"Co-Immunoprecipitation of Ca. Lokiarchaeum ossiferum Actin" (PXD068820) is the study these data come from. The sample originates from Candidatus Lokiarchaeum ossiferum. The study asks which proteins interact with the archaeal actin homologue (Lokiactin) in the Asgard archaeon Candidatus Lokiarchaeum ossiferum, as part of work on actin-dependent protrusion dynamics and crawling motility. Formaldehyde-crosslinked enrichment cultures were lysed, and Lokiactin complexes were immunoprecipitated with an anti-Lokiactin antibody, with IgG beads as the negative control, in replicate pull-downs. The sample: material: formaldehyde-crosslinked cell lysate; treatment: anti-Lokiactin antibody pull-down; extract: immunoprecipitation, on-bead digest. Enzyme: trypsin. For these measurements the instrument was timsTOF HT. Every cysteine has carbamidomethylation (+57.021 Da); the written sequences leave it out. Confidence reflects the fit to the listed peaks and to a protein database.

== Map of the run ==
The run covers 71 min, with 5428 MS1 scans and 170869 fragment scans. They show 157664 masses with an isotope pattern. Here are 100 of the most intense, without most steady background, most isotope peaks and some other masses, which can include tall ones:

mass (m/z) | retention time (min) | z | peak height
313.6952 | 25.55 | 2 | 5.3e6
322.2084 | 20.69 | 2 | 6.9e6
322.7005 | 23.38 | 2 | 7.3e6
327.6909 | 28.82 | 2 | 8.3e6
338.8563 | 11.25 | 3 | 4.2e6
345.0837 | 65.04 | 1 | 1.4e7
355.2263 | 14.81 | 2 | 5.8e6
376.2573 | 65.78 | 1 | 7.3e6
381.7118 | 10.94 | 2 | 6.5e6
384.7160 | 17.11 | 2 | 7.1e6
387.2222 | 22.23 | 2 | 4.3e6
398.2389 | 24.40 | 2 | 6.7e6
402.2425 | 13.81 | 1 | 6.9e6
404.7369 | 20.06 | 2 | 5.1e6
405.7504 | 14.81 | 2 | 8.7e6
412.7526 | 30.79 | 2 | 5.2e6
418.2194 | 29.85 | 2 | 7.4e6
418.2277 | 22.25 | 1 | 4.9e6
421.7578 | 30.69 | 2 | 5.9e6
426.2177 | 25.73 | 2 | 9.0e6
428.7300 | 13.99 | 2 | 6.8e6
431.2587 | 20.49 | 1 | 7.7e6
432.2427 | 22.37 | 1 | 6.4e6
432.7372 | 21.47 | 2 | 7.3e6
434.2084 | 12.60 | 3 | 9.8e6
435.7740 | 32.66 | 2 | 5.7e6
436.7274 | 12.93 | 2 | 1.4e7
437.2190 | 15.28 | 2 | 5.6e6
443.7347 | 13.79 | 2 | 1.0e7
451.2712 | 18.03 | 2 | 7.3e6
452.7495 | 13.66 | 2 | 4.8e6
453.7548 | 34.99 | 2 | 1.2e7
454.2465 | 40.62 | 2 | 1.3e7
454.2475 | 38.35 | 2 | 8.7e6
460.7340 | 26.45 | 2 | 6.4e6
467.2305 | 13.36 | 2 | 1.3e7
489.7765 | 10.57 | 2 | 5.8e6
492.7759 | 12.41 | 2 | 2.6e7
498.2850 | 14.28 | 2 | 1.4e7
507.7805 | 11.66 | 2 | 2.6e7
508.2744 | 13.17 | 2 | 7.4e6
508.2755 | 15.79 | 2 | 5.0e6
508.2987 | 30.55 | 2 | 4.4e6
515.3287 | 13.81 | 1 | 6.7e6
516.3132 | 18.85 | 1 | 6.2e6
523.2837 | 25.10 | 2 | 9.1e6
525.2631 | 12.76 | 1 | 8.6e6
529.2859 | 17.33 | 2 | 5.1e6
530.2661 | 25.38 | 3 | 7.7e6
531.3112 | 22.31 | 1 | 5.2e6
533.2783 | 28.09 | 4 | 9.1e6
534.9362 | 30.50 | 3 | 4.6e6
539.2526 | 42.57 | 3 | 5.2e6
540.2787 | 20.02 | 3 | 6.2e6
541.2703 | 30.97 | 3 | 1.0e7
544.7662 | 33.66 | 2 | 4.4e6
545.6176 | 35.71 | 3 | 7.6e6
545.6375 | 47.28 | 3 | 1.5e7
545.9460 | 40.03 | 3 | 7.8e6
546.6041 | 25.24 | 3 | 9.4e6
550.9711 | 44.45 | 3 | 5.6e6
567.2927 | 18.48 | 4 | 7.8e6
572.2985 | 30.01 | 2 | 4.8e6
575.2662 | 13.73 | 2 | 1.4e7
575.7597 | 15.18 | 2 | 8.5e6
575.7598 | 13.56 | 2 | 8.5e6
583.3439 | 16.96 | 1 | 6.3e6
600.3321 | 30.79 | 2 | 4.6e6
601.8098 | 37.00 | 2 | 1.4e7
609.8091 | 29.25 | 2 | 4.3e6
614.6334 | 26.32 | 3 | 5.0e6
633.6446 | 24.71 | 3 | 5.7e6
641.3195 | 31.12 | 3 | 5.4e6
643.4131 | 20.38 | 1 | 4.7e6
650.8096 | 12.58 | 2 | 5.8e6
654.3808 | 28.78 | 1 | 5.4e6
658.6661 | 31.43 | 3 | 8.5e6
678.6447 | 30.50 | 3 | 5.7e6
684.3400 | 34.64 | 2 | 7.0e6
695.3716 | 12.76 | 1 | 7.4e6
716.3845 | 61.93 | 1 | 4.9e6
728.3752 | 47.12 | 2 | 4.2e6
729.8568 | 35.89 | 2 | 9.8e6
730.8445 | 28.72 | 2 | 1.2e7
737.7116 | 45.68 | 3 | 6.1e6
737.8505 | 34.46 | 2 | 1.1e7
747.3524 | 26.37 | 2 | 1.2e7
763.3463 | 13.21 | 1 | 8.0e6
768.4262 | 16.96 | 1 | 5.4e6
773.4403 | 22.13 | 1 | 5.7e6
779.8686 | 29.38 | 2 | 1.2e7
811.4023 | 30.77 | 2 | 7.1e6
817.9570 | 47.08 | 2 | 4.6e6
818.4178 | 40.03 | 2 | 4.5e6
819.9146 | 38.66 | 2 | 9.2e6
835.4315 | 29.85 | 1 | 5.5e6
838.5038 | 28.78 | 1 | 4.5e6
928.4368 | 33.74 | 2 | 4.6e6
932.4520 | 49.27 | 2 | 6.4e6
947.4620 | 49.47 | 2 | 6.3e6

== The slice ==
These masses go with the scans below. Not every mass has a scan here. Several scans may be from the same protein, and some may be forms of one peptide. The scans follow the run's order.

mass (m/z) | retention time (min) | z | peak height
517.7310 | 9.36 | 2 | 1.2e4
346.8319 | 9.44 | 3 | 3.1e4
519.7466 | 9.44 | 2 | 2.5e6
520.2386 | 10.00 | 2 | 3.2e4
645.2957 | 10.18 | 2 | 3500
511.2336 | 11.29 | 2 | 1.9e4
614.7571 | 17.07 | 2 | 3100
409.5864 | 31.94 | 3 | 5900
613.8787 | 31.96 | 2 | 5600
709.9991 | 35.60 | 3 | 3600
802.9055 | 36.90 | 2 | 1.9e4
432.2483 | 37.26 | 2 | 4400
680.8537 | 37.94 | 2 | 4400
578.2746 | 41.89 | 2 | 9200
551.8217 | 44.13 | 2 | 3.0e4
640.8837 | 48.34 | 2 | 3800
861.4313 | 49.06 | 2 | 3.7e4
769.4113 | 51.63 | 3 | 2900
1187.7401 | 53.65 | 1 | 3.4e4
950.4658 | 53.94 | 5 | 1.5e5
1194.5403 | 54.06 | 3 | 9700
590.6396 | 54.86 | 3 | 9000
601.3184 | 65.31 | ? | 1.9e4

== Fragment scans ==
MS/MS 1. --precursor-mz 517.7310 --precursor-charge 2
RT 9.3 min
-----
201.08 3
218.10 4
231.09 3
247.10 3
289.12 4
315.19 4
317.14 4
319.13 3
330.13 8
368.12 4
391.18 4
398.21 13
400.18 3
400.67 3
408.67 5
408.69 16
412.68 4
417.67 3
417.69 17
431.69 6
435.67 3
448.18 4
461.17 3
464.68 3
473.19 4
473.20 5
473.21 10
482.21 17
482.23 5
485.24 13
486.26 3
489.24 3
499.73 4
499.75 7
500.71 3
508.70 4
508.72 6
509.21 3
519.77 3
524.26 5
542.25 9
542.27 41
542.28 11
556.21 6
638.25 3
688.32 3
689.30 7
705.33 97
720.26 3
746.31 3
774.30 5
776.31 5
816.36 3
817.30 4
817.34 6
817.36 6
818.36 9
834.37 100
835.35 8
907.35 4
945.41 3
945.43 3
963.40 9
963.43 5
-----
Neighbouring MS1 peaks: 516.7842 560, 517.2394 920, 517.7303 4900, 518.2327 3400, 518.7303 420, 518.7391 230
Sequences that fit:
1. AEEYGSHNK: 99%
Fragment assignments:
-----
201.08 3 [?]
218.10 4 [?]
231.09 3 [?]
247.10 3 [?]
289.12 4 [?]
315.19 4 [?]
317.14 4 [?]
319.13 3 [?]
330.13 8 [b3]
368.12 4 [?]
391.18 4 [?]
398.21 13 [y3]
400.18 3 [?]
400.67 3 [?]
408.67 5 [?]
408.69 16 [y7-H2O++]
412.68 4 [?]
417.67 3 [?]
417.69 17 [y7++]
431.69 6 [?]
435.67 3 [b8-H2O++]
448.18 4 [?]
461.17 3 [?]
464.68 3 [?]
473.19 4 [?]
473.20 5 [?]
473.21 10 [y8-H2O++]
482.21 17 [y8++]
482.23 5 [?]
485.24 13 [y4]
486.26 3 [?]
489.24 3 [?]
499.73 4 [?]
499.75 7 [?]
500.71 3 [?]
508.70 4 [?]
508.72 6 [p-H2O++]
509.21 3 [p-NH3++]
519.77 3 [?]
524.26 5 [y5-H2O]
542.25 9 [?]
542.27 41 [y5]
542.28 11 [?]
556.21 6 [?]
638.25 3 [?]
688.32 3 [?]
689.30 7 [?]
705.33 97 [y6]
720.26 3 [?]
746.31 3 [a7]
774.30 5 [b7]
776.31 5 [?]
816.36 3 [y7-H2O]
817.30 4 [?]
817.34 6 [y7-NH3]
817.36 6 [?]
818.36 9 [?]
834.37 100 [y7]
835.35 8 [?]
907.35 4 [?]
945.41 3 [y8-H2O]
945.43 3 [?]
963.40 9 [y8]
963.43 5 [?]
-----

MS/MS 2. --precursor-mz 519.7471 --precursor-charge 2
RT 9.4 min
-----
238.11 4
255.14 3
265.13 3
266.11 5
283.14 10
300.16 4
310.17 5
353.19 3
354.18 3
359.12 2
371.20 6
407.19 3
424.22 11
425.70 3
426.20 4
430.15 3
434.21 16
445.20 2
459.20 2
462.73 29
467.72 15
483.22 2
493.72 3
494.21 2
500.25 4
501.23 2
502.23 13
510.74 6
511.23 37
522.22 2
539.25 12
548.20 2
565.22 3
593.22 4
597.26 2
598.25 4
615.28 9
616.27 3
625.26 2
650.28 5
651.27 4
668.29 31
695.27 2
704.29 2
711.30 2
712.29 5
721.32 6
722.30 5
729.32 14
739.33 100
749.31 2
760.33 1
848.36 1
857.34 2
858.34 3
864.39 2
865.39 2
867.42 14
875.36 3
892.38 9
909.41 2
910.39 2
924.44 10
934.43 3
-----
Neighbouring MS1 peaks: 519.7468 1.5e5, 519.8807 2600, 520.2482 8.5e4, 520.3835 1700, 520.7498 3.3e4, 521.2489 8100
Sequences that fit:
1. NGKAEDNYK: 99%
Fragment assignments:
-----
238.11 4 [?]
255.14 3 [?]
265.13 3 [?]
266.11 5 [?]
283.14 10 [b3-NH3]
300.16 4 [b3]
310.17 5 [y2]
353.19 3 [b4-H2O]
354.18 3 [b4-NH3]
359.12 2 [internal EDN]
371.20 6 [b4]
407.19 3 [y3-NH3]
424.22 11 [y3]
425.70 3 [y7-NH3++]
426.20 4 [?]
430.15 3 [internal AEDN]
434.21 16 [y7++]
445.20 2 [?]
459.20 2 [?]
462.73 29 [y8++]
467.72 15 [?]
483.22 2 [b5-NH3]
493.72 3 [?]
494.21 2 [?]
500.25 4 [b5]
501.23 2 [?]
502.23 13 [?]
510.74 6 [p-H2O++]
511.23 37 [p-NH3++]
522.22 2 [y4-NH3]
539.25 12 [y4]
548.20 2 [?]
565.22 3 [?]
593.22 4 [?]
597.26 2 [b6-H2O]
598.25 4 [b6-NH3]
615.28 9 [b6]
616.27 3 [?]
625.26 2 [?]
650.28 5 [y5-H2O]
651.27 4 [?]
668.29 31 [y5]
695.27 2 [?]
704.29 2 [?]
711.30 2 [b7-H2O]
712.29 5 [b7-NH3]
721.32 6 [y6-H2O]
722.30 5 [y6-NH3]
729.32 14 [b7]
739.33 100 [y6]
749.31 2 [?]
760.33 1 [?]
848.36 1 [?]
857.34 2 [?]
858.34 3 [?]
864.39 2 [a8]
865.39 2 [?]
867.42 14 [y7]
875.36 3 [b8-NH3]
892.38 9 [b8]
909.41 2 [?]
910.39 2 [?]
924.44 10 [y8]
934.43 3 [?]
-----

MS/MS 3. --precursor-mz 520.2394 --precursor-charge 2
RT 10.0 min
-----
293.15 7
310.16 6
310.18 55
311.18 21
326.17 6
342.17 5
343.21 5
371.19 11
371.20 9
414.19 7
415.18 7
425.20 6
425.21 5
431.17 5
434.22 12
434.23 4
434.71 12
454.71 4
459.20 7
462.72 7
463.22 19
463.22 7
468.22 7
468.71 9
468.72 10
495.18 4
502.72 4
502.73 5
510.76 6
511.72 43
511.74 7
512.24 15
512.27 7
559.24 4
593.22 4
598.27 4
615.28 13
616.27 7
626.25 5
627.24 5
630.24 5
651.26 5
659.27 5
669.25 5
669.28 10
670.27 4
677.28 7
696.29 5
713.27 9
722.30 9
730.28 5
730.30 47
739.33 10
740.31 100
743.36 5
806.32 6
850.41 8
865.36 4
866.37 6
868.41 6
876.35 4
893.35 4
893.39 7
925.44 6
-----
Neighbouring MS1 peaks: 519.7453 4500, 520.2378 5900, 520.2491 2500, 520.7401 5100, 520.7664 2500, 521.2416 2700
Against scan 2, this peptide measures about 0.98 Da heavier. The peaks in common include that scan's b4, b6 and y2. Moved by the same mass: scan 2's b7 to 730.30, b8 to 893.35, y3 to 425.20, y5 to 669.28, y6 to 740.31.
Sequences that fit:
1. NGKAEDN[Deamidated]YK: 99%
Fragment assignments:
-----
293.15 7 [y2-NH3]
310.16 6 [?]
310.18 55 [y2]
311.18 21 [?]
326.17 6 [?]
342.17 5 [?]
343.21 5 [a4]
371.19 11 [?]
371.20 9 [b4]
414.19 7 [?]
415.18 7 [?]
425.20 6 [y3]
425.21 5 [?]
431.17 5 [?]
434.22 12 [?]
434.23 4 [?]
434.71 12 [y7++]
454.71 4 [?]
459.20 7 [?]
462.72 7 [?]
463.22 19 [y8++]
463.22 7 [?]
468.22 7 [?]
468.71 9 [?]
468.72 10 [?]
495.18 4 [?]
502.72 4 [?]
502.73 5 [?]
510.76 6 [?]
511.72 43 [p-NH3++]
511.74 7 [?]
512.24 15 [?]
512.27 7 [?]
559.24 4 [?]
593.22 4 [?]
598.27 4 [?]
615.28 13 [b6]
616.27 7 [?]
626.25 5 [?]
627.24 5 [?]
630.24 5 [?]
651.26 5 [y5-H2O]
659.27 5 [?]
669.25 5 [?]
669.28 10 [y5]
670.27 4 [?]
677.28 7 [?]
696.29 5 [?]
713.27 9 [b7-NH3]
722.30 9 [y6-H2O]
730.28 5 [?]
730.30 47 [b7]
739.33 10 [?]
740.31 100 [y6]
743.36 5 [?]
806.32 6 [?]
850.41 8 [y7-H2O]
865.36 4 [?]
866.37 6 [?]
868.41 6 [y7]
876.35 4 [b8-NH3]
893.35 4 [b8]
893.39 7 [?]
925.44 6 [y8]
-----

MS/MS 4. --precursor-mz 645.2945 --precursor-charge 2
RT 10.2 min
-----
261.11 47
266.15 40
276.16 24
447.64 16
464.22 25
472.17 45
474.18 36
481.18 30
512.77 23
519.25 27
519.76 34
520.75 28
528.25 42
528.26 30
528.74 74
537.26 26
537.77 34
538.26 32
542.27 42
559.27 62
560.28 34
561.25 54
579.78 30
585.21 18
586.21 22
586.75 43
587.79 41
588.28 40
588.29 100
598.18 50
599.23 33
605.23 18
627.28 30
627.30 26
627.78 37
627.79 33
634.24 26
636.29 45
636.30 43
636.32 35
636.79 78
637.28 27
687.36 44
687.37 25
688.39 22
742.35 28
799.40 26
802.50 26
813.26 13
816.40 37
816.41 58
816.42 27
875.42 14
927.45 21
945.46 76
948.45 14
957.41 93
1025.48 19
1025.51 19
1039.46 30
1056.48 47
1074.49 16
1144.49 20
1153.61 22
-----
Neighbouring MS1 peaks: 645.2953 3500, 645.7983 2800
Sequences that fit:
1. DTQEEKPEGEK: 99%
Fragment assignments:
-----
261.11 47 [?]
266.15 40 [?]
276.16 24 [y2]
447.64 16 [?]
464.22 25 [y8-H2O++]
472.17 45 [?]
474.18 36 [b4]
481.18 30 [?]
512.77 23 [?]
519.25 27 [?]
519.76 34 [?]
520.75 28 [?]
528.25 42 [?]
528.26 30 [y9-H2O++]
528.74 74 [y9-NH3++]
537.26 26 [y9++]
537.77 34 [y9++ iso1]
538.26 32 [?]
542.27 42 [?]
559.27 62 [y5]
560.28 34 [?]
561.25 54 [?]
579.78 30 [?]
585.21 18 [b5-H2O]
586.21 22 [b5-NH3]
586.75 43 [?]
587.79 41 [y10++]
588.28 40 [?]
588.29 100 [?]
598.18 50 [?]
599.23 33 [?]
605.23 18 [?]
627.28 30 [?]
627.30 26 [?]
627.78 37 [?]
627.79 33 [?]
634.24 26 [?]
636.29 45 [p-H2O++]
636.30 43 [?]
636.32 35 [?]
636.79 78 [p-NH3++]
637.28 27 [?]
687.36 44 [?]
687.37 25 [y6]
688.39 22 [?]
742.35 28 [?]
799.40 26 [y7-NH3]
802.50 26 [?]
813.26 13 [?]
816.40 37 [?]
816.41 58 [y7]
816.42 27 [?]
875.42 14 [?]
927.45 21 [y8-H2O]
945.46 76 [y8]
948.45 14 [?]
957.41 93 [b8]
1025.48 19 [?]
1025.51 19 [?]
1039.46 30 [?]
1056.48 47 [y9-NH3]
1074.49 16 [?]
1144.49 20 [?]
1153.61 22 [?]
-----

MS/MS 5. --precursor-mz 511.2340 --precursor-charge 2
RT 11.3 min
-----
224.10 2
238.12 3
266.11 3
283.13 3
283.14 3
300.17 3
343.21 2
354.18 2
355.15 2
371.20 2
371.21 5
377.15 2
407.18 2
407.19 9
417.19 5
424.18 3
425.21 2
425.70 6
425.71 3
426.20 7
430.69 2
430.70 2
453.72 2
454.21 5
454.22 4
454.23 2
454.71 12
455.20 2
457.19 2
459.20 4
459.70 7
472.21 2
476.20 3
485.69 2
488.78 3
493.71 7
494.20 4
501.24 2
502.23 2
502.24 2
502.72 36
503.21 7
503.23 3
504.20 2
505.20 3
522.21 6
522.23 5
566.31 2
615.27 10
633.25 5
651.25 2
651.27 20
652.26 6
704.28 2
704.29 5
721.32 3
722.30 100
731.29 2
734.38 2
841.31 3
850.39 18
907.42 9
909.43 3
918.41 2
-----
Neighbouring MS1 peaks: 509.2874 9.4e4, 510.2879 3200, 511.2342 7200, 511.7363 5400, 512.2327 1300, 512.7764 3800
Compared with scan 2, this peptide measures about 17.03 Da lighter. Recurring here: scan 2's b3, b4 and b6. Moved by the same mass: scan 2's y3 to 407.19, y4 to 522.21, y5 to 651.27, y6 to 722.30, y7 to 850.39.
Sequences that fit:
1. NGKAEDN[Ammonia-loss]YK: 75%
2. another sequence or form: 25%
Fragment assignments:
-----
224.10 2 [?]
238.12 3 [?]
266.11 3 [?]
283.13 3 [?]
283.14 3 [b3-NH3]
300.17 3 [b3]
343.21 2 [a4]
354.18 2 [b4-NH3]
355.15 2 [?]
371.20 2 [?]
371.21 5 [b4]
377.15 2 [?]
407.18 2 [?]
407.19 9 [y3]
417.19 5 [y7-NH3++]
424.18 3 [?]
425.21 2 [?]
425.70 6 [y7++]
425.71 3 [?]
426.20 7 [?]
430.69 2 [?]
430.70 2 [?]
453.72 2 [?]
454.21 5 [?]
454.22 4 [y8++]
454.23 2 [?]
454.71 12 [?]
455.20 2 [?]
457.19 2 [?]
459.20 4 [?]
459.70 7 [?]
472.21 2 [?]
476.20 3 [?]
485.69 2 [?]
488.78 3 [?]
493.71 7 [?]
494.20 4 [?]
501.24 2 [?]
502.23 2 [p-H2O++]
502.24 2 [?]
502.72 36 [p-NH3++]
503.21 7 [?]
503.23 3 [?]
504.20 2 [y4-H2O]
505.20 3 [y4-NH3]
522.21 6 [y4]
522.23 5 [?]
566.31 2 [?]
615.27 10 [b6]
633.25 5 [y5-H2O]
651.25 2 [?]
651.27 20 [y5]
652.26 6 [?]
704.28 2 [?]
704.29 5 [y6-H2O]
721.32 3 [?]
722.30 100 [y6]
731.29 2 [?]
734.38 2 [?]
841.31 3 [?]
850.39 18 [y7]
907.42 9 [y8]
909.43 3 [?]
918.41 2 [?]
-----

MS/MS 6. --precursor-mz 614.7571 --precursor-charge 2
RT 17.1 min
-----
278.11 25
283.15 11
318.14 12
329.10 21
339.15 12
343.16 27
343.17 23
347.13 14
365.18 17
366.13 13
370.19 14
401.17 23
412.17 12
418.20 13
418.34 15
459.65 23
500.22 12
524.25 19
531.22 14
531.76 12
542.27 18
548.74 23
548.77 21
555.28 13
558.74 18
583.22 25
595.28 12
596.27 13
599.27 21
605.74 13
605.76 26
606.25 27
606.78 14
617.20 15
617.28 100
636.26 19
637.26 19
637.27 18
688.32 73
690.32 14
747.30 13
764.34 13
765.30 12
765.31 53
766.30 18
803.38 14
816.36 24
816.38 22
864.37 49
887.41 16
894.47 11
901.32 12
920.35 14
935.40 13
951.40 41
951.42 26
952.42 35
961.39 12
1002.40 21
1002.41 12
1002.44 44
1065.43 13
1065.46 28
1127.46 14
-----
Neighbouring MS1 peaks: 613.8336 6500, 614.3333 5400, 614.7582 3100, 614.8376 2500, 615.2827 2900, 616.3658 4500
Sequences that fit:
1. YNSVEECEAK: 99%
Fragment assignments:
-----
278.11 25 [b2]
283.15 11 [?]
318.14 12 [?]
329.10 21 [?]
339.15 12 [?]
343.16 27 [?]
343.17 23 [?]
347.13 14 [b3-H2O]
365.18 17 [?]
366.13 13 [?]
370.19 14 [?]
401.17 23 [?]
412.17 12 [?]
418.20 13 [?]
418.34 15 [?]
459.65 23 [?]
500.22 12 [?]
524.25 19 [?]
531.22 14 [?]
531.76 12 [?]
542.27 18 [?]
548.74 23 [?]
548.77 21 [?]
555.28 13 [?]
558.74 18 [?]
583.22 25 [?]
595.28 12 [?]
596.27 13 [?]
599.27 21 [?]
605.74 13 [?]
605.76 26 [p-H2O++]
606.25 27 [p-NH3++]
606.78 14 [?]
617.20 15 [?]
617.28 100 [?]
636.26 19 [y5]
637.26 19 [?]
637.27 18 [?]
688.32 73 [?]
690.32 14 [?]
747.30 13 [y6-H2O]
764.34 13 [?]
765.30 12 [?]
765.31 53 [y6]
766.30 18 [?]
803.38 14 [?]
816.36 24 [?]
816.38 22 [?]
864.37 49 [y7]
887.41 16 [?]
894.47 11 [?]
901.32 12 [?]
920.35 14 [?]
935.40 13 [?]
951.40 41 [?]
951.42 26 [y8]
952.42 35 [?]
961.39 12 [?]
1002.40 21 [?]
1002.41 12 [?]
1002.44 44 [?]
1065.43 13 [?]
1065.46 28 [y9]
1127.46 14 [?]
-----

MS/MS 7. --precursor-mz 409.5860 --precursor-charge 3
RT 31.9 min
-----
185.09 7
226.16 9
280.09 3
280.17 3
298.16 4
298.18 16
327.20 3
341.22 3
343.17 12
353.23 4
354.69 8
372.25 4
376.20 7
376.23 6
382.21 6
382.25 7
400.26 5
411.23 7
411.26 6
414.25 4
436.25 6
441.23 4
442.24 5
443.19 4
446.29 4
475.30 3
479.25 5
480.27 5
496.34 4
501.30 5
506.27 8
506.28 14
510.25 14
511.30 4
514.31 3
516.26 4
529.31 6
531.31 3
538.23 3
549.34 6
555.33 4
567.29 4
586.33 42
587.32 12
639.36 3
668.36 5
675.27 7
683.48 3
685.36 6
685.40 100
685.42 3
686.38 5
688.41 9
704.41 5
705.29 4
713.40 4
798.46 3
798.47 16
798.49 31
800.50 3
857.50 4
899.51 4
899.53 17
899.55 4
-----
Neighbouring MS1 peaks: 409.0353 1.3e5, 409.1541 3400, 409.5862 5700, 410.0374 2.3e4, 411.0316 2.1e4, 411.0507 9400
Sequences that fit:
1. ILTTIVGERPK: 99%
Fragment assignments:
-----
185.09 7 [?]
226.16 9 [?]
280.09 3 [?]
280.17 3 [?]
298.16 4 [?]
298.18 16 [?]
327.20 3 [?]
341.22 3 [?]
343.17 12 [internal GER]
353.23 4 [?]
354.69 8 [?]
372.25 4 [?]
376.20 7 [?]
376.23 6 [?]
382.21 6 [?]
382.25 7 [?]
400.26 5 [y3]
411.23 7 [?]
411.26 6 [b4-H2O]
414.25 4 [?]
436.25 6 [?]
441.23 4 [?]
442.24 5 [internal VGER]
443.19 4 [?]
446.29 4 [?]
475.30 3 [?]
479.25 5 [?]
480.27 5 [?]
496.34 4 [?]
501.30 5 [?]
506.27 8 [?]
506.28 14 [?]
510.25 14 [?]
511.30 4 [y4-H2O]
514.31 3 [?]
516.26 4 [?]
529.31 6 [y4]
531.31 3 [?]
538.23 3 [?]
549.34 6 [?]
555.33 4 [?]
567.29 4 [?]
586.33 42 [y5]
587.32 12 [?]
639.36 3 [?]
668.36 5 [y6-NH3]
675.27 7 [?]
683.48 3 [?]
685.36 6 [?]
685.40 100 [y6]
685.42 3 [?]
686.38 5 [?]
688.41 9 [?]
704.41 5 [?]
705.29 4 [?]
713.40 4 [?]
798.46 3 [?]
798.47 16 [?]
798.49 31 [y7]
800.50 3 [?]
857.50 4 [?]
899.51 4 [?]
899.53 17 [y8]
899.55 4 [?]
-----

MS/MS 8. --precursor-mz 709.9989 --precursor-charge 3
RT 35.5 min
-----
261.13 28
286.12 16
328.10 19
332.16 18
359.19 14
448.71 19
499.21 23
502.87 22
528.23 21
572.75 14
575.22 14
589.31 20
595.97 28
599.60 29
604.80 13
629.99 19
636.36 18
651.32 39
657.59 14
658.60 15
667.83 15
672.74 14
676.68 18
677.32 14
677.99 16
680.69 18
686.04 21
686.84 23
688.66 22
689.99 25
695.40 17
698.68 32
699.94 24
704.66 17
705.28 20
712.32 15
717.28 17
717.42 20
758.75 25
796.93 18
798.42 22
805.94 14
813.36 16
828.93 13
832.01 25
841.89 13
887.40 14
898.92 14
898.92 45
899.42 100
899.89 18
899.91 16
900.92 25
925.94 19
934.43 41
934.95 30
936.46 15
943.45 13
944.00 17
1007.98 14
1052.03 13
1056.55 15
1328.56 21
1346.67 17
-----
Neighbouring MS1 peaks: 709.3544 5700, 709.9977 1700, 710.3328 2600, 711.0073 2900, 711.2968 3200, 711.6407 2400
Sequences that fit:
1. IM[Oxidation]APDDATQNACEIIHQGK: 60%
2. another sequence or form: 40%
Fragment assignments:
-----
261.13 28 [b2]
286.12 16 [?]
328.10 19 [?]
332.16 18 [b3]
359.19 14 [?]
448.71 19 [?]
499.21 23 [?]
502.87 22 [?]
528.23 21 [?]
572.75 14 [?]
575.22 14 [?]
589.31 20 [?]
595.97 28 [?]
599.60 29 [?]
604.80 13 [?]
629.99 19 [?]
636.36 18 [?]
651.32 39 [?]
657.59 14 [?]
658.60 15 [?]
667.83 15 [?]
672.74 14 [?]
676.68 18 [?]
677.32 14 [?]
677.99 16 [?]
680.69 18 [?]
686.04 21 [?]
686.84 23 [?]
688.66 22 [p-CH4SO+++]
689.99 25 [?]
695.40 17 [?]
698.68 32 [?]
699.94 24 [?]
704.66 17 [?]
705.28 20 [?]
712.32 15 [?]
717.28 17 [?]
717.42 20 [?]
758.75 25 [?]
796.93 18 [?]
798.42 22 [?]
805.94 14 [?]
813.36 16 [b8-H2O]
828.93 13 [?]
832.01 25 [?]
841.89 13 [y15-NH3++]
887.40 14 [?]
898.92 14 [b16++]
898.92 45 [?]
899.42 100 [?]
899.89 18 [?]
899.91 16 [?]
900.92 25 [?]
925.94 19 [?]
934.43 41 [y17++]
934.95 30 [?]
936.46 15 [?]
943.45 13 [?]
944.00 17 [?]
1007.98 14 [?]
1052.03 13 [?]
1056.55 15 [?]
1328.56 21 [?]
1346.67 17 [?]
-----

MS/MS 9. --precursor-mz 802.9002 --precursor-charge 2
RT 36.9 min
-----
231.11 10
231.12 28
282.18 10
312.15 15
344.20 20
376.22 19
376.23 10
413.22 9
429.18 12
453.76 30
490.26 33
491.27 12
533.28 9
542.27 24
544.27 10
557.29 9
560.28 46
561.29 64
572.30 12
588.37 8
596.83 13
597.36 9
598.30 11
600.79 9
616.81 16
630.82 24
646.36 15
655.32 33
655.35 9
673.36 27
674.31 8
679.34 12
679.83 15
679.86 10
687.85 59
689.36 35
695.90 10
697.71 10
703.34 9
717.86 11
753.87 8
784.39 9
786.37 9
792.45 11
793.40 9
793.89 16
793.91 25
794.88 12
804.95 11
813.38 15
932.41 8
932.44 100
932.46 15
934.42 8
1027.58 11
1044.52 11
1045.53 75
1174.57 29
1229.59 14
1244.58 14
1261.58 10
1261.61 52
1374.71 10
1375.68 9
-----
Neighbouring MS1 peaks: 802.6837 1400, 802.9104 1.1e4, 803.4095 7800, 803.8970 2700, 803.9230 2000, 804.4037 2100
Sequences that fit:
1. VMLSEIENQANQTK: 99%
Fragment assignments:
-----
231.11 10 [?]
231.12 28 [b2]
282.18 10 [?]
312.15 15 [?]
344.20 20 [b3]
376.22 19 [y3]
376.23 10 [?]
413.22 9 [b4-H2O]
429.18 12 [?]
453.76 30 [?]
490.26 33 [y4]
491.27 12 [?]
533.28 9 [?]
542.27 24 [b5-H2O]
544.27 10 [y5-NH3]
557.29 9 [?]
560.28 46 [b5]
561.29 64 [y5]
572.30 12 [?]
588.37 8 [?]
596.83 13 [?]
597.36 9 [?]
598.30 11 [?]
600.79 9 [?]
616.81 16 [?]
630.82 24 [?]
646.36 15 [?]
655.32 33 [?]
655.35 9 [b6-H2O]
673.36 27 [b6]
674.31 8 [?]
679.34 12 [y12-NH3++]
679.83 15 [?]
679.86 10 [?]
687.85 59 [y12++]
689.36 35 [y6]
695.90 10 [?]
697.71 10 [?]
703.34 9 [?]
717.86 11 [?]
753.87 8 [?]
784.39 9 [b7-H2O]
786.37 9 [y7-NH3]
792.45 11 [?]
793.40 9 [?]
793.89 16 [p-H2O++]
793.91 25 [?]
794.88 12 [?]
804.95 11 [?]
813.38 15 [?]
932.41 8 [?]
932.44 100 [y8]
932.46 15 [?]
934.42 8 [?]
1027.58 11 [?]
1044.52 11 [b9]
1045.53 75 [y9]
1174.57 29 [y10]
1229.59 14 [b11]
1244.58 14 [y11-NH3]
1261.58 10 [?]
1261.61 52 [y11]
1374.71 10 [y12]
1375.68 9 [?]
-----

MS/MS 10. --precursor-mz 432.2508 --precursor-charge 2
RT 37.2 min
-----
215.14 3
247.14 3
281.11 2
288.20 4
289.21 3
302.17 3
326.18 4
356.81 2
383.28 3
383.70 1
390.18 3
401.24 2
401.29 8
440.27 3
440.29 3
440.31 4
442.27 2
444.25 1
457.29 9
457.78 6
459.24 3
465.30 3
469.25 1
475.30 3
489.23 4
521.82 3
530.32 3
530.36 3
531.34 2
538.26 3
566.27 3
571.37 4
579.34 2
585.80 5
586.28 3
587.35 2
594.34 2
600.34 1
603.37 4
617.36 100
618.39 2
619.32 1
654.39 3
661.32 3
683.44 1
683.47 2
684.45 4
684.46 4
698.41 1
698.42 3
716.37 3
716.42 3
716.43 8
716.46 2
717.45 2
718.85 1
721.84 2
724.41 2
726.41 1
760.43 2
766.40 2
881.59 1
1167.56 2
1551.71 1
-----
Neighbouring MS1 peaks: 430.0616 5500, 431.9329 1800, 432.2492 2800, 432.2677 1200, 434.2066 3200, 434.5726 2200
Sequences that fit:
1. FVSELIR: 98%
Fragment assignments:
-----
215.14 3 [?]
247.14 3 [b2]
281.11 2 [?]
288.20 4 [y2]
289.21 3 [?]
302.17 3 [?]
326.18 4 [?]
356.81 2 [?]
383.28 3 [y3-H2O]
383.70 1 [?]
390.18 3 [?]
401.24 2 [?]
401.29 8 [y3]
440.27 3 [?]
440.29 3 [?]
440.31 4 [?]
442.27 2 [?]
444.25 1 [?]
457.29 9 [?]
457.78 6 [?]
459.24 3 [?]
465.30 3 [?]
469.25 1 [?]
475.30 3 [?]
489.23 4 [?]
521.82 3 [?]
530.32 3 [y4]
530.36 3 [?]
531.34 2 [?]
538.26 3 [?]
566.27 3 [?]
571.37 4 [?]
579.34 2 [?]
585.80 5 [?]
586.28 3 [?]
587.35 2 [?]
594.34 2 [?]
600.34 1 [y5-NH3]
603.37 4 [?]
617.36 100 [y5]
618.39 2 [?]
619.32 1 [?]
654.39 3 [?]
661.32 3 [?]
683.44 1 [?]
683.47 2 [?]
684.45 4 [?]
684.46 4 [?]
698.41 1 [?]
698.42 3 [y6-H2O]
716.37 3 [?]
716.42 3 [?]
716.43 8 [y6]
716.46 2 [?]
717.45 2 [?]
718.85 1 [?]
721.84 2 [?]
724.41 2 [?]
726.41 1 [?]
760.43 2 [?]
766.40 2 [?]
881.59 1 [?]
1167.56 2 [?]
1551.71 1 [?]
-----

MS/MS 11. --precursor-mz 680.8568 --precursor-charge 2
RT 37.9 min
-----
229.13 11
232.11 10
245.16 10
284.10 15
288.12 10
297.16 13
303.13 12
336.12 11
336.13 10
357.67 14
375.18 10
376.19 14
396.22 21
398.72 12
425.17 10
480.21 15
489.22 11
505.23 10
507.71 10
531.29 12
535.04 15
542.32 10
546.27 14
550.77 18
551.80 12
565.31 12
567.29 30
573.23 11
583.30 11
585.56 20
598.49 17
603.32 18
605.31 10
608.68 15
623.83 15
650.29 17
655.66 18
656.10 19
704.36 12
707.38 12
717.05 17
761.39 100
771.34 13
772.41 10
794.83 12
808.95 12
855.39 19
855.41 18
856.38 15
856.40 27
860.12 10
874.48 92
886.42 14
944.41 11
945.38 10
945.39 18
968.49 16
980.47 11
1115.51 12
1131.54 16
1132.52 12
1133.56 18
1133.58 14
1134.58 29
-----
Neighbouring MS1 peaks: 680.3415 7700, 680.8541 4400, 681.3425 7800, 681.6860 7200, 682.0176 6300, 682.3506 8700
Sequences that fit:
1. NICVIGTGNLGSR: 99%
Fragment assignments:
-----
229.13 11 [?]
232.11 10 [?]
245.16 10 [?]
284.10 15 [?]
288.12 10 [?]
297.16 13 [?]
303.13 12 [?]
336.12 11 [?]
336.13 10 [?]
357.67 14 [?]
375.18 10 [?]
376.19 14 [?]
396.22 21 [?]
398.72 12 [?]
425.17 10 [?]
480.21 15 [?]
489.22 11 [?]
505.23 10 [?]
507.71 10 [?]
531.29 12 [?]
535.04 15 [?]
542.32 10 [?]
546.27 14 [?]
550.77 18 [?]
551.80 12 [?]
565.31 12 [?]
567.29 30 [y11++]
573.23 11 [?]
583.30 11 [b5-NH3]
585.56 20 [?]
598.49 17 [?]
603.32 18 [y6]
605.31 10 [?]
608.68 15 [?]
623.83 15 [y12++]
650.29 17 [?]
655.66 18 [?]
656.10 19 [?]
704.36 12 [y7]
707.38 12 [?]
717.05 17 [?]
761.39 100 [y8]
771.34 13 [?]
772.41 10 [?]
794.83 12 [?]
808.95 12 [?]
855.39 19 [?]
855.41 18 [?]
856.38 15 [?]
856.40 27 [?]
860.12 10 [?]
874.48 92 [y9]
886.42 14 [?]
944.41 11 [?]
945.38 10 [?]
945.39 18 [?]
968.49 16 [?]
980.47 11 [?]
1115.51 12 [?]
1131.54 16 [?]
1132.52 12 [?]
1133.56 18 [?]
1133.58 14 [y11]
1134.58 29 [?]
-----

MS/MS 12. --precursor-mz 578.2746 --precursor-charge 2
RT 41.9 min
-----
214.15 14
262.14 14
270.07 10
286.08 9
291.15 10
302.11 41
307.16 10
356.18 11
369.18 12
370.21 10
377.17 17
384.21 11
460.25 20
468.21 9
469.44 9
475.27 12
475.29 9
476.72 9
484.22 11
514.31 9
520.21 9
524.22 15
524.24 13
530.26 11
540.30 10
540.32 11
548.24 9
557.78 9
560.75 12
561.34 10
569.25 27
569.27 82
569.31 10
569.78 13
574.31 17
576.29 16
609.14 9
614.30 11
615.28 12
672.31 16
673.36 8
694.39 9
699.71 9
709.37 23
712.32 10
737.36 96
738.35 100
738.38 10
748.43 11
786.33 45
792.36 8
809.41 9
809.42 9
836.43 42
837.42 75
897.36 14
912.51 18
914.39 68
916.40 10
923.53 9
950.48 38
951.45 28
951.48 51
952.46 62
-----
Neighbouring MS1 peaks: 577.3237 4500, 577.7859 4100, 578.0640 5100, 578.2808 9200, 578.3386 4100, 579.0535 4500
Sequences that fit:
1. QIQDFFDDK: 85%
2. another sequence or form: 15%
Fragment assignments:
-----
214.15 14 [?]
262.14 14 [y2]
270.07 10 [?]
286.08 9 [?]
291.15 10 [?]
302.11 41 [?]
307.16 10 [?]
356.18 11 [?]
369.18 12 [?]
370.21 10 [b3]
377.17 17 [y3]
384.21 11 [?]
460.25 20 [?]
468.21 9 [b4-NH3]
469.44 9 [?]
475.27 12 [?]
475.29 9 [?]
476.72 9 [?]
484.22 11 [?]
514.31 9 [?]
520.21 9 [?]
524.22 15 [?]
524.24 13 [y4]
530.26 11 [?]
540.30 10 [?]
540.32 11 [?]
548.24 9 [?]
557.78 9 [?]
560.75 12 [?]
561.34 10 [?]
569.25 27 [?]
569.27 82 [p-H2O++]
569.31 10 [?]
569.78 13 [?]
574.31 17 [?]
576.29 16 [?]
609.14 9 [?]
614.30 11 [b5-H2O]
615.28 12 [b5-NH3]
672.31 16 [?]
673.36 8 [?]
694.39 9 [?]
699.71 9 [?]
709.37 23 [?]
712.32 10 [?]
737.36 96 [?]
738.35 100 [?]
738.38 10 [?]
748.43 11 [?]
786.33 45 [y6]
792.36 8 [?]
809.41 9 [?]
809.42 9 [?]
836.43 42 [?]
837.42 75 [?]
897.36 14 [y7-NH3]
912.51 18 [?]
914.39 68 [y7]
916.40 10 [?]
923.53 9 [?]
950.48 38 [?]
951.45 28 [?]
951.48 51 [?]
952.46 62 [?]
-----

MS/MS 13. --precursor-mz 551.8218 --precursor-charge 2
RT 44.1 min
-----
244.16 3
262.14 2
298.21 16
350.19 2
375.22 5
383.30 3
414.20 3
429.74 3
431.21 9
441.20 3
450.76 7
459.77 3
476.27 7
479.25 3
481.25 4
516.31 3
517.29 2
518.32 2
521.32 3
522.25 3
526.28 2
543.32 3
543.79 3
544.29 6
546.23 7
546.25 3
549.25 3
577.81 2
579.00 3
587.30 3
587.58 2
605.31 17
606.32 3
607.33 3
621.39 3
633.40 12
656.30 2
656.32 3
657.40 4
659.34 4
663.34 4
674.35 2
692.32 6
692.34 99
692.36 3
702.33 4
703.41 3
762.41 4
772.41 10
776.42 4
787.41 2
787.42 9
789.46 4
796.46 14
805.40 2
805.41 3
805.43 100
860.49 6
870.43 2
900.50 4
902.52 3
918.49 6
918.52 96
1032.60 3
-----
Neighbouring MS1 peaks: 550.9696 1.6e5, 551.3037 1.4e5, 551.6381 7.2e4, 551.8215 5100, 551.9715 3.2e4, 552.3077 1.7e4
Sequences that fit:
1. ALLLSETLDK: 99%
Fragment assignments:
-----
244.16 3 [?]
262.14 2 [y2]
298.21 16 [b3]
350.19 2 [?]
375.22 5 [y3]
383.30 3 [?]
414.20 3 [?]
429.74 3 [?]
431.21 9 [internal LSET]
441.20 3 [?]
450.76 7 [y8-H2O++]
459.77 3 [y8++]
476.27 7 [y4]
479.25 3 [?]
481.25 4 [?]
516.31 3 [y9++]
517.29 2 [?]
518.32 2 [?]
521.32 3 [?]
522.25 3 [?]
526.28 2 [?]
543.32 3 [p-NH3++]
543.79 3 [?]
544.29 6 [?]
546.23 7 [?]
546.25 3 [?]
549.25 3 [?]
577.81 2 [?]
579.00 3 [?]
587.30 3 [y5-H2O]
587.58 2 [?]
605.31 17 [y5]
606.32 3 [?]
607.33 3 [?]
621.39 3 [?]
633.40 12 [?]
656.30 2 [?]
656.32 3 [?]
657.40 4 [?]
659.34 4 [?]
663.34 4 [?]
674.35 2 [y6-H2O]
692.32 6 [?]
692.34 99 [y6]
692.36 3 [?]
702.33 4 [?]
703.41 3 [?]
762.41 4 [?]
772.41 10 [?]
776.42 4 [?]
787.41 2 [?]
787.42 9 [y7-H2O]
789.46 4 [?]
796.46 14 [?]
805.40 2 [?]
805.41 3 [?]
805.43 100 [y7]
860.49 6 [?]
870.43 2 [?]
900.50 4 [y8-H2O]
902.52 3 [?]
918.49 6 [?]
918.52 96 [y8]
1032.60 3 [?]
-----

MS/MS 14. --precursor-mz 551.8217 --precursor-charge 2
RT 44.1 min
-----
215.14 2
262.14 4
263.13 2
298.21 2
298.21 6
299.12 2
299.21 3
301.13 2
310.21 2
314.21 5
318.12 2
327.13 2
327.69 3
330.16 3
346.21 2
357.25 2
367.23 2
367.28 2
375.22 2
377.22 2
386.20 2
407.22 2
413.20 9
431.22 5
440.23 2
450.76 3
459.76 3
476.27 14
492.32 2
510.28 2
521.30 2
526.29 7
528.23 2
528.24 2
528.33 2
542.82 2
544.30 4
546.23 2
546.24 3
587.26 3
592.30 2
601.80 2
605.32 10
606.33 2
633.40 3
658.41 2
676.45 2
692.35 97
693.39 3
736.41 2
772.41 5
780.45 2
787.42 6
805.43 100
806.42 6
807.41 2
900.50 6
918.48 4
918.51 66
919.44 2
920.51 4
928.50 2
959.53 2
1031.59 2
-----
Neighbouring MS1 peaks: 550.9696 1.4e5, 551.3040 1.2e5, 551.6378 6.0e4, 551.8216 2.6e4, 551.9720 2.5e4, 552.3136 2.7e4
The same precursor as scan 13 and at about the same time. Shared peaks include scan 13's y2, y3, y4, y5, y6, y7, y8 and y8++.
Sequences that fit:
1. ALLLSETLDK: 99%
Fragment assignments:
-----
215.14 2 [?]
262.14 4 [y2]
263.13 2 [?]
298.21 2 [?]
298.21 6 [b3]
299.12 2 [?]
299.21 3 [?]
301.13 2 [?]
310.21 2 [?]
314.21 5 [internal LLS]
318.12 2 [?]
327.13 2 [?]
327.69 3 [?]
330.16 3 [?]
346.21 2 [?]
357.25 2 [?]
367.23 2 [?]
367.28 2 [?]
375.22 2 [y3]
377.22 2 [?]
386.20 2 [?]
407.22 2 [?]
413.20 9 [?]
431.22 5 [?]
440.23 2 [?]
450.76 3 [y8-H2O++]
459.76 3 [y8++]
476.27 14 [y4]
492.32 2 [?]
510.28 2 [?]
521.30 2 [?]
526.29 7 [?]
528.23 2 [?]
528.24 2 [?]
528.33 2 [?]
542.82 2 [p-H2O++]
544.30 4 [?]
546.23 2 [?]
546.24 3 [?]
587.26 3 [?]
592.30 2 [?]
601.80 2 [?]
605.32 10 [y5]
606.33 2 [?]
633.40 3 [?]
658.41 2 [?]
676.45 2 [?]
692.35 97 [y6]
693.39 3 [?]
736.41 2 [?]
772.41 5 [?]
780.45 2 [?]
787.42 6 [y7-H2O]
805.43 100 [y7]
806.42 6 [?]
807.41 2 [?]
900.50 6 [y8-H2O]
918.48 4 [?]
918.51 66 [y8]
919.44 2 [?]
920.51 4 [?]
928.50 2 [?]
959.53 2 [?]
1031.59 2 [y9]
-----

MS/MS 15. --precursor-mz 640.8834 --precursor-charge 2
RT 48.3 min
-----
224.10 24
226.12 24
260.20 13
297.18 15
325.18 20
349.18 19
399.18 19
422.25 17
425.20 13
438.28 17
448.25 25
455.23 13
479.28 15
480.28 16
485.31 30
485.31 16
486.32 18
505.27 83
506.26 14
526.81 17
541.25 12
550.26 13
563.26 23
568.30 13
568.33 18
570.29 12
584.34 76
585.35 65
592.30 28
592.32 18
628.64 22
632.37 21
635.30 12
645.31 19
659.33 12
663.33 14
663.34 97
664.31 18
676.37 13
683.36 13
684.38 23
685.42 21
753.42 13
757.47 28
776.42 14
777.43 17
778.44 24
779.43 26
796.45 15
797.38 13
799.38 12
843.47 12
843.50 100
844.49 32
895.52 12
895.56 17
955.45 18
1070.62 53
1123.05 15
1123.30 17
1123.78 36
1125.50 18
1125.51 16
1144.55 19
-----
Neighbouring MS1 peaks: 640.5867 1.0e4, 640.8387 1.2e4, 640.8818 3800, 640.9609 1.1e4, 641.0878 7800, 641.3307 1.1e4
Sequences that fit:
1. LPNISASIPQIK: 99%
Fragment assignments:
-----
224.10 24 [?]
226.12 24 [?]
260.20 13 [y2]
297.18 15 [?]
325.18 20 [?]
349.18 19 [?]
399.18 19 [?]
422.25 17 [y8++]
425.20 13 [?]
438.28 17 [?]
448.25 25 [?]
455.23 13 [?]
479.28 15 [?]
480.28 16 [?]
485.31 30 [y4]
485.31 16 [?]
486.32 18 [?]
505.27 83 [?]
506.26 14 [?]
526.81 17 [y10-H2O++]
541.25 12 [?]
550.26 13 [?]
563.26 23 [?]
568.30 13 [?]
568.33 18 [?]
570.29 12 [internal PNISAS]
584.34 76 [y11++]
585.35 65 [?]
592.30 28 [?]
592.32 18 [?]
628.64 22 [?]
632.37 21 [p-NH3++]
635.30 12 [?]
645.31 19 [?]
659.33 12 [?]
663.33 14 [?]
663.34 97 [?]
664.31 18 [?]
676.37 13 [?]
683.36 13 [b7]
684.38 23 [?]
685.42 21 [y6]
753.42 13 [?]
757.47 28 [?]
776.42 14 [?]
777.43 17 [?]
778.44 24 [b8-H2O]
779.43 26 [b8-NH3]
796.45 15 [b8]
797.38 13 [?]
799.38 12 [?]
843.47 12 [?]
843.50 100 [y8]
844.49 32 [?]
895.52 12 [?]
895.56 17 [?]
955.45 18 [?]
1070.62 53 [y10]
1123.05 15 [?]
1123.30 17 [?]
1123.78 36 [?]
1125.50 18 [?]
1125.51 16 [?]
1144.55 19 [?]
-----

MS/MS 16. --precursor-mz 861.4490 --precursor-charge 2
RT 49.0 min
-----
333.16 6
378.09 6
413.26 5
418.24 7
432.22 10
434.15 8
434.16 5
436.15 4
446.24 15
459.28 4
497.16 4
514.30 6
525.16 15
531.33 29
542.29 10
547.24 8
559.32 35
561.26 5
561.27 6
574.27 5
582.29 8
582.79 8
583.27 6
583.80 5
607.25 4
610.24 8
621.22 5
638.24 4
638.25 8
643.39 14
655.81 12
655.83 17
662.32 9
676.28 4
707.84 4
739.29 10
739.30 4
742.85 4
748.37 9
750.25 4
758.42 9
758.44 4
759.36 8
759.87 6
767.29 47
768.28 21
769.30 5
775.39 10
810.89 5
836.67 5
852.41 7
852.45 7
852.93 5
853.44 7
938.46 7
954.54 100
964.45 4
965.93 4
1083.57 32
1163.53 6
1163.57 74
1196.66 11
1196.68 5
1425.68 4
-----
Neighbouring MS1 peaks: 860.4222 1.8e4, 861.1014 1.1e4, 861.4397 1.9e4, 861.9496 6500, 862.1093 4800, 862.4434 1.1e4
Sequences that fit:
1. IIANFPQYLTEEQR: 99%
Fragment assignments:
-----
333.16 6 [internal ANF]
378.09 6 [?]
413.26 5 [?]
418.24 7 [?]
432.22 10 [y3]
434.15 8 [?]
434.16 5 [?]
436.15 4 [?]
446.24 15 [internal IANF]
459.28 4 [?]
497.16 4 [?]
514.30 6 [?]
525.16 15 [?]
531.33 29 [a5]
542.29 10 [b5-NH3]
547.24 8 [?]
559.32 35 [b5]
561.26 5 [y4]
561.27 6 [?]
574.27 5 [?]
582.29 8 [y9++]
582.79 8 [y9++ iso1]
583.27 6 [?]
583.80 5 [?]
607.25 4 [?]
610.24 8 [?]
621.22 5 [?]
638.24 4 [?]
638.25 8 [?]
643.39 14 [?]
655.81 12 [?]
655.83 17 [y10++]
662.32 9 [y5]
676.28 4 [?]
707.84 4 [?]
739.29 10 [?]
739.30 4 [?]
742.85 4 [?]
748.37 9 [y12++]
750.25 4 [?]
758.42 9 [?]
758.44 4 [?]
759.36 8 [?]
759.87 6 [?]
767.29 47 [?]
768.28 21 [?]
769.30 5 [?]
775.39 10 [y6]
810.89 5 [?]
836.67 5 [?]
852.41 7 [?]
852.45 7 [p-H2O++]
852.93 5 [p-NH3++]
853.44 7 [?]
938.46 7 [y7]
954.54 100 [?]
964.45 4 [?]
965.93 4 [?]
1083.57 32 [?]
1163.53 6 [?]
1163.57 74 [y9]
1196.66 11 [?]
1196.68 5 [?]
1425.68 4 [?]
-----
Probable second peptide in the scan: FGCCLEPVDALNVAR (2+, m/z 860.91): b4 525.16, b5 638.24, y6 643.39, y7 758.42, b6 767.29, y9 954.54, y10 1083.57, y11 1196.66

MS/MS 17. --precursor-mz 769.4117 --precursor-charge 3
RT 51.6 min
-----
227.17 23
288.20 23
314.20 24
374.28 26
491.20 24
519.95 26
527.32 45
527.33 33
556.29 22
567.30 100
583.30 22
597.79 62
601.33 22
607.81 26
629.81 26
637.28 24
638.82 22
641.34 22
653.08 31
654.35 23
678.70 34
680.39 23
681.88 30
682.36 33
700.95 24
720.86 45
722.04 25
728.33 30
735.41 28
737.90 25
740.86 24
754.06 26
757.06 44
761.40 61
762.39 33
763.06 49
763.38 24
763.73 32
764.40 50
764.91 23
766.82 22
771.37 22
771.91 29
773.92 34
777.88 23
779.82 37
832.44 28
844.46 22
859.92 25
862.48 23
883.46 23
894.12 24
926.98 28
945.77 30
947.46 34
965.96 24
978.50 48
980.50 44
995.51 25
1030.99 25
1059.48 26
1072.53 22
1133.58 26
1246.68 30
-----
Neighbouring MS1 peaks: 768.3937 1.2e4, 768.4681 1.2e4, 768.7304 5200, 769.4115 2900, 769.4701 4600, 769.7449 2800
Sequences that fit:
1. GITNLHVPSDVIIDASM[Oxidation]PAAIR: 90%
Fragment assignments:
-----
227.17 23 [?]
288.20 23 [y2]
314.20 24 [?]
374.28 26 [?]
491.20 24 [?]
519.95 26 [?]
527.32 45 [?]
527.33 33 [y5]
556.29 22 [?]
567.30 100 [b11++]
583.30 22 [?]
597.79 62 [?]
601.33 22 [?]
607.81 26 [?]
629.81 26 [?]
637.28 24 [?]
638.82 22 [?]
641.34 22 [?]
653.08 31 [?]
654.35 23 [?]
678.70 34 [?]
680.39 23 [b13++]
681.88 30 [?]
682.36 33 [?]
700.95 24 [?]
720.86 45 [?]
722.04 25 [?]
728.33 30 [?]
735.41 28 [b7]
737.90 25 [b14++]
740.86 24 [?]
754.06 26 [?]
757.06 44 [?]
761.40 61 [y7]
762.39 33 [?]
763.06 49 [?]
763.38 24 [?]
763.73 32 [p-NH3+++]
764.40 50 [b15-H2O++]
764.91 23 [b15-NH3++]
766.82 22 [?]
771.37 22 [?]
771.91 29 [?]
773.92 34 [?]
777.88 23 [y15-NH3++]
779.82 37 [?]
832.44 28 [y8]
844.46 22 [?]
859.92 25 [?]
862.48 23 [?]
883.46 23 [y9-CH4SO]
894.12 24 [?]
926.98 28 [?]
945.77 30 [?]
947.46 34 [y9]
965.96 24 [?]
978.50 48 [?]
980.50 44 [?]
995.51 25 [?]
1030.99 25 [?]
1059.48 26 [?]
1072.53 22 [?]
1133.58 26 [b11]
1246.68 30 [b12]
-----

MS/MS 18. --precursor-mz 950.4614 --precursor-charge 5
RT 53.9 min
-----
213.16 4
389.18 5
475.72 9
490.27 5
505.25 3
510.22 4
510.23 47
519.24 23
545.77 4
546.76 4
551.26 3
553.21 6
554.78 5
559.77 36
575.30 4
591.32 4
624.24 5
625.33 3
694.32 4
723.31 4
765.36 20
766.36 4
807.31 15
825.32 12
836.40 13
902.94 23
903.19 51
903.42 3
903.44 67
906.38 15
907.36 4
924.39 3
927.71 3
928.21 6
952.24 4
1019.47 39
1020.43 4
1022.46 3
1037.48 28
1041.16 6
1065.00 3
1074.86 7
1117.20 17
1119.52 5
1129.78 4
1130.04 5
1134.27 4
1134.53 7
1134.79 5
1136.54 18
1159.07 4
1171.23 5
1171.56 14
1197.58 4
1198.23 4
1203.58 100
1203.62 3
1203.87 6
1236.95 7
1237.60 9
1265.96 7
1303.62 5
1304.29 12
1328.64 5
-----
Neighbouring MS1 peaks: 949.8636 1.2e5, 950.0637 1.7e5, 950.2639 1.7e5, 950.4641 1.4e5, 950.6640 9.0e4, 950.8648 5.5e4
Sequences that fit: not identified

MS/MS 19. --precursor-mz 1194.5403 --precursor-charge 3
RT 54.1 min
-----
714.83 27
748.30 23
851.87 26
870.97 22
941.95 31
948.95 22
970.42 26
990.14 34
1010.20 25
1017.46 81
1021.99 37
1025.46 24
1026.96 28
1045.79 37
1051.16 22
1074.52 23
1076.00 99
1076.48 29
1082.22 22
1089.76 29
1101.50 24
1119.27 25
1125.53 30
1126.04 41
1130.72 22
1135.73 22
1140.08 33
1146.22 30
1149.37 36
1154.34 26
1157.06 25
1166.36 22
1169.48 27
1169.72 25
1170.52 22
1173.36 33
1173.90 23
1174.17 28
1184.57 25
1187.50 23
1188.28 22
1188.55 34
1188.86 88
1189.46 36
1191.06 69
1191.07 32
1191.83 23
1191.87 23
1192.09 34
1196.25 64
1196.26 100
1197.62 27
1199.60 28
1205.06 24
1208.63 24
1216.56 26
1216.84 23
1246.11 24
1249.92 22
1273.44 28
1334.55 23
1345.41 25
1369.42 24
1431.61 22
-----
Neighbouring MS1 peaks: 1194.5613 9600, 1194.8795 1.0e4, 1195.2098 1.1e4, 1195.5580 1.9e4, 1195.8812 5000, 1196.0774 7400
Sequences that fit: unidentified

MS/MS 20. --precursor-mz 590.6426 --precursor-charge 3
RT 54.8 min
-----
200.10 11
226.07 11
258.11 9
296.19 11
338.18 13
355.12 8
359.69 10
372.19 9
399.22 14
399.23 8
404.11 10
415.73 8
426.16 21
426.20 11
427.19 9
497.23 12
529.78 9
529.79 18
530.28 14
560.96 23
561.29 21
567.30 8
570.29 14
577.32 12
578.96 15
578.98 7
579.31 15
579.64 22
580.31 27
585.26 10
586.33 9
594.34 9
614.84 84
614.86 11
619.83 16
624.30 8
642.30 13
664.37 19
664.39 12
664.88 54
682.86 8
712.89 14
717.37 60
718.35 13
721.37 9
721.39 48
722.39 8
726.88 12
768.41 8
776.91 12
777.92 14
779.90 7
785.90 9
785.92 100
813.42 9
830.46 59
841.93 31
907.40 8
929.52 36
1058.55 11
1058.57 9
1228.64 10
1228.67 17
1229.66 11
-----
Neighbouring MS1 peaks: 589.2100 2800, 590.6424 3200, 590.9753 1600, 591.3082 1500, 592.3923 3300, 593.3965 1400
Sequences that fit:
1. AQENVGLEVLHELYR: 99%
Fragment assignments:
-----
200.10 11 [b2]
226.07 11 [?]
258.11 9 [internal QE]
296.19 11 [?]
338.18 13 [y2]
355.12 8 [?]
359.69 10 [?]
372.19 9 [?]
399.22 14 [internal VGLE]
399.23 8 [?]
404.11 10 [?]
415.73 8 [y6++]
426.16 21 [b4-NH3]
426.20 11 [?]
427.19 9 [?]
497.23 12 [?]
529.78 9 [y8++]
529.79 18 [?]
530.28 14 [?]
560.96 23 [?]
561.29 21 [?]
567.30 8 [?]
570.29 14 [?]
577.32 12 [y9-H2O++]
578.96 15 [?]
578.98 7 [?]
579.31 15 [?]
579.64 22 [?]
580.31 27 [y4]
585.26 10 [?]
586.33 9 [y9++]
594.34 9 [?]
614.84 84 [y10++]
614.86 11 [?]
619.83 16 [?]
624.30 8 [?]
642.30 13 [?]
664.37 19 [y11++]
664.39 12 [?]
664.88 54 [?]
682.86 8 [?]
712.89 14 [y12-NH3++]
717.37 60 [y5]
718.35 13 [?]
721.37 9 [?]
721.39 48 [y12++]
722.39 8 [?]
726.88 12 [?]
768.41 8 [?]
776.91 12 [y13-H2O++]
777.92 14 [?]
779.90 7 [?]
785.90 9 [?]
785.92 100 [y13++]
813.42 9 [y6-NH3]
830.46 59 [y6]
841.93 31 [?]
907.40 8 [?]
929.52 36 [y7]
1058.55 11 [?]
1058.57 9 [y8]
1228.64 10 [?]
1228.67 17 [y10]
1229.66 11 [?]
-----

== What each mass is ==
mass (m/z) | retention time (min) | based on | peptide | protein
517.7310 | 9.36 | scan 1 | AEEYGSHNK | Isocitrate dehydrogenase (NADP(+)) (A0ABY6HMJ4)
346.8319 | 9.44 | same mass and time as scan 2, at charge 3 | NGKAEDNYK | -
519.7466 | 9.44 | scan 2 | NGKAEDNYK | -
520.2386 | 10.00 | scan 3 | NGKAEDN[Deamidated]YK | -
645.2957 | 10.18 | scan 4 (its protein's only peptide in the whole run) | DTQEEKPEGEK | Uncharacterized protein (A0ABY6HRL9) (rests on one peptide)
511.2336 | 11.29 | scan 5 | NGKAEDN[Ammonia-loss]YK (uncertain) | -
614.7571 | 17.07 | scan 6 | YNSVEECEAK | Gfo/Idh/MocA-like oxidoreductase N-terminal domain-containing protein (A0ABY6I026)
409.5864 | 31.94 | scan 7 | ILTTIVGERPK | KH and PIN-domain containing protein (A0ABY6HLX1)
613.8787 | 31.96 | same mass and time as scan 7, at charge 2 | ILTTIVGERPK | KH and PIN-domain containing protein (A0ABY6HLX1)
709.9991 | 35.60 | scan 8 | IM[Oxidation]APDDATQNACEIIHQGK (uncertain) | Isocitrate dehydrogenase (NADP(+)) (A0ABY6HMJ4), if the peptide is right
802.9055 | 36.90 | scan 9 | VMLSEIENQANQTK | KH and PIN-domain containing protein (A0ABY6HLX1)
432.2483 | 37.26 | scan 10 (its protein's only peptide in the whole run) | FVSELIR | Uncharacterized protein (A0ABY6HY67) (rests on one peptide)
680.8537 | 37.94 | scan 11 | NICVIGTGNLGSR | Gfo/Idh/MocA-like oxidoreductase N-terminal domain-containing protein (A0ABY6I026)
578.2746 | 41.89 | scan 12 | QIQDFFDDK | KH and PIN-domain containing protein (A0ABY6HLX1)
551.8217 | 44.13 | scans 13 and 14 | ALLLSETLDK | Isocitrate dehydrogenase (NADP(+)) (A0ABY6HMJ4)
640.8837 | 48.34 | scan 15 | LPNISASIPQIK | Isocitrate dehydrogenase (NADP(+)) (A0ABY6HMJ4)
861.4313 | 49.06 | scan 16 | IIANFPQYLTEEQR | Isocitrate dehydrogenase (NADP(+)) (A0ABY6HMJ4)
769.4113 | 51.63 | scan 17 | GITNLHVPSDVIIDASM[Oxidation]PAAIR | Isocitrate dehydrogenase (NADP(+)) (A0ABY6HMJ4)
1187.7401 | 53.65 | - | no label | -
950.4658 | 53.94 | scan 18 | no label | -
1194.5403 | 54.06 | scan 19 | no label | -
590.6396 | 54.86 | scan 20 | AQENVGLEVLHELYR | KH and PIN-domain containing protein (A0ABY6HLX1)
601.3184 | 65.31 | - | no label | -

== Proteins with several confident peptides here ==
- Scans 1, 13, 14, 15, 16 and 17: 5 peptides of Isocitrate dehydrogenase (NADP(+)) (NEF87_000071, A0ABY6HMJ4). These scans cover residues 50-63, 85-96, 341-362, 421-429 and 630-639 of its 744 residues. Scan 8 may belong here too.
- Scans 6 and 11: 2 peptides of Gfo/Idh/MocA-like oxidoreductase N-terminal domain-containing protein (NEF87_004344, A0ABY6I026). These scans cover residues 4-16 and 47-56 of its 325 residues.
- Scans 7, 9, 12 and 20: 4 peptides of KH and PIN-domain containing protein (NEF87_000660, A0ABY6HLX1). These scans cover residues 50-78, 85-95 and 161-169 of its 575 residues.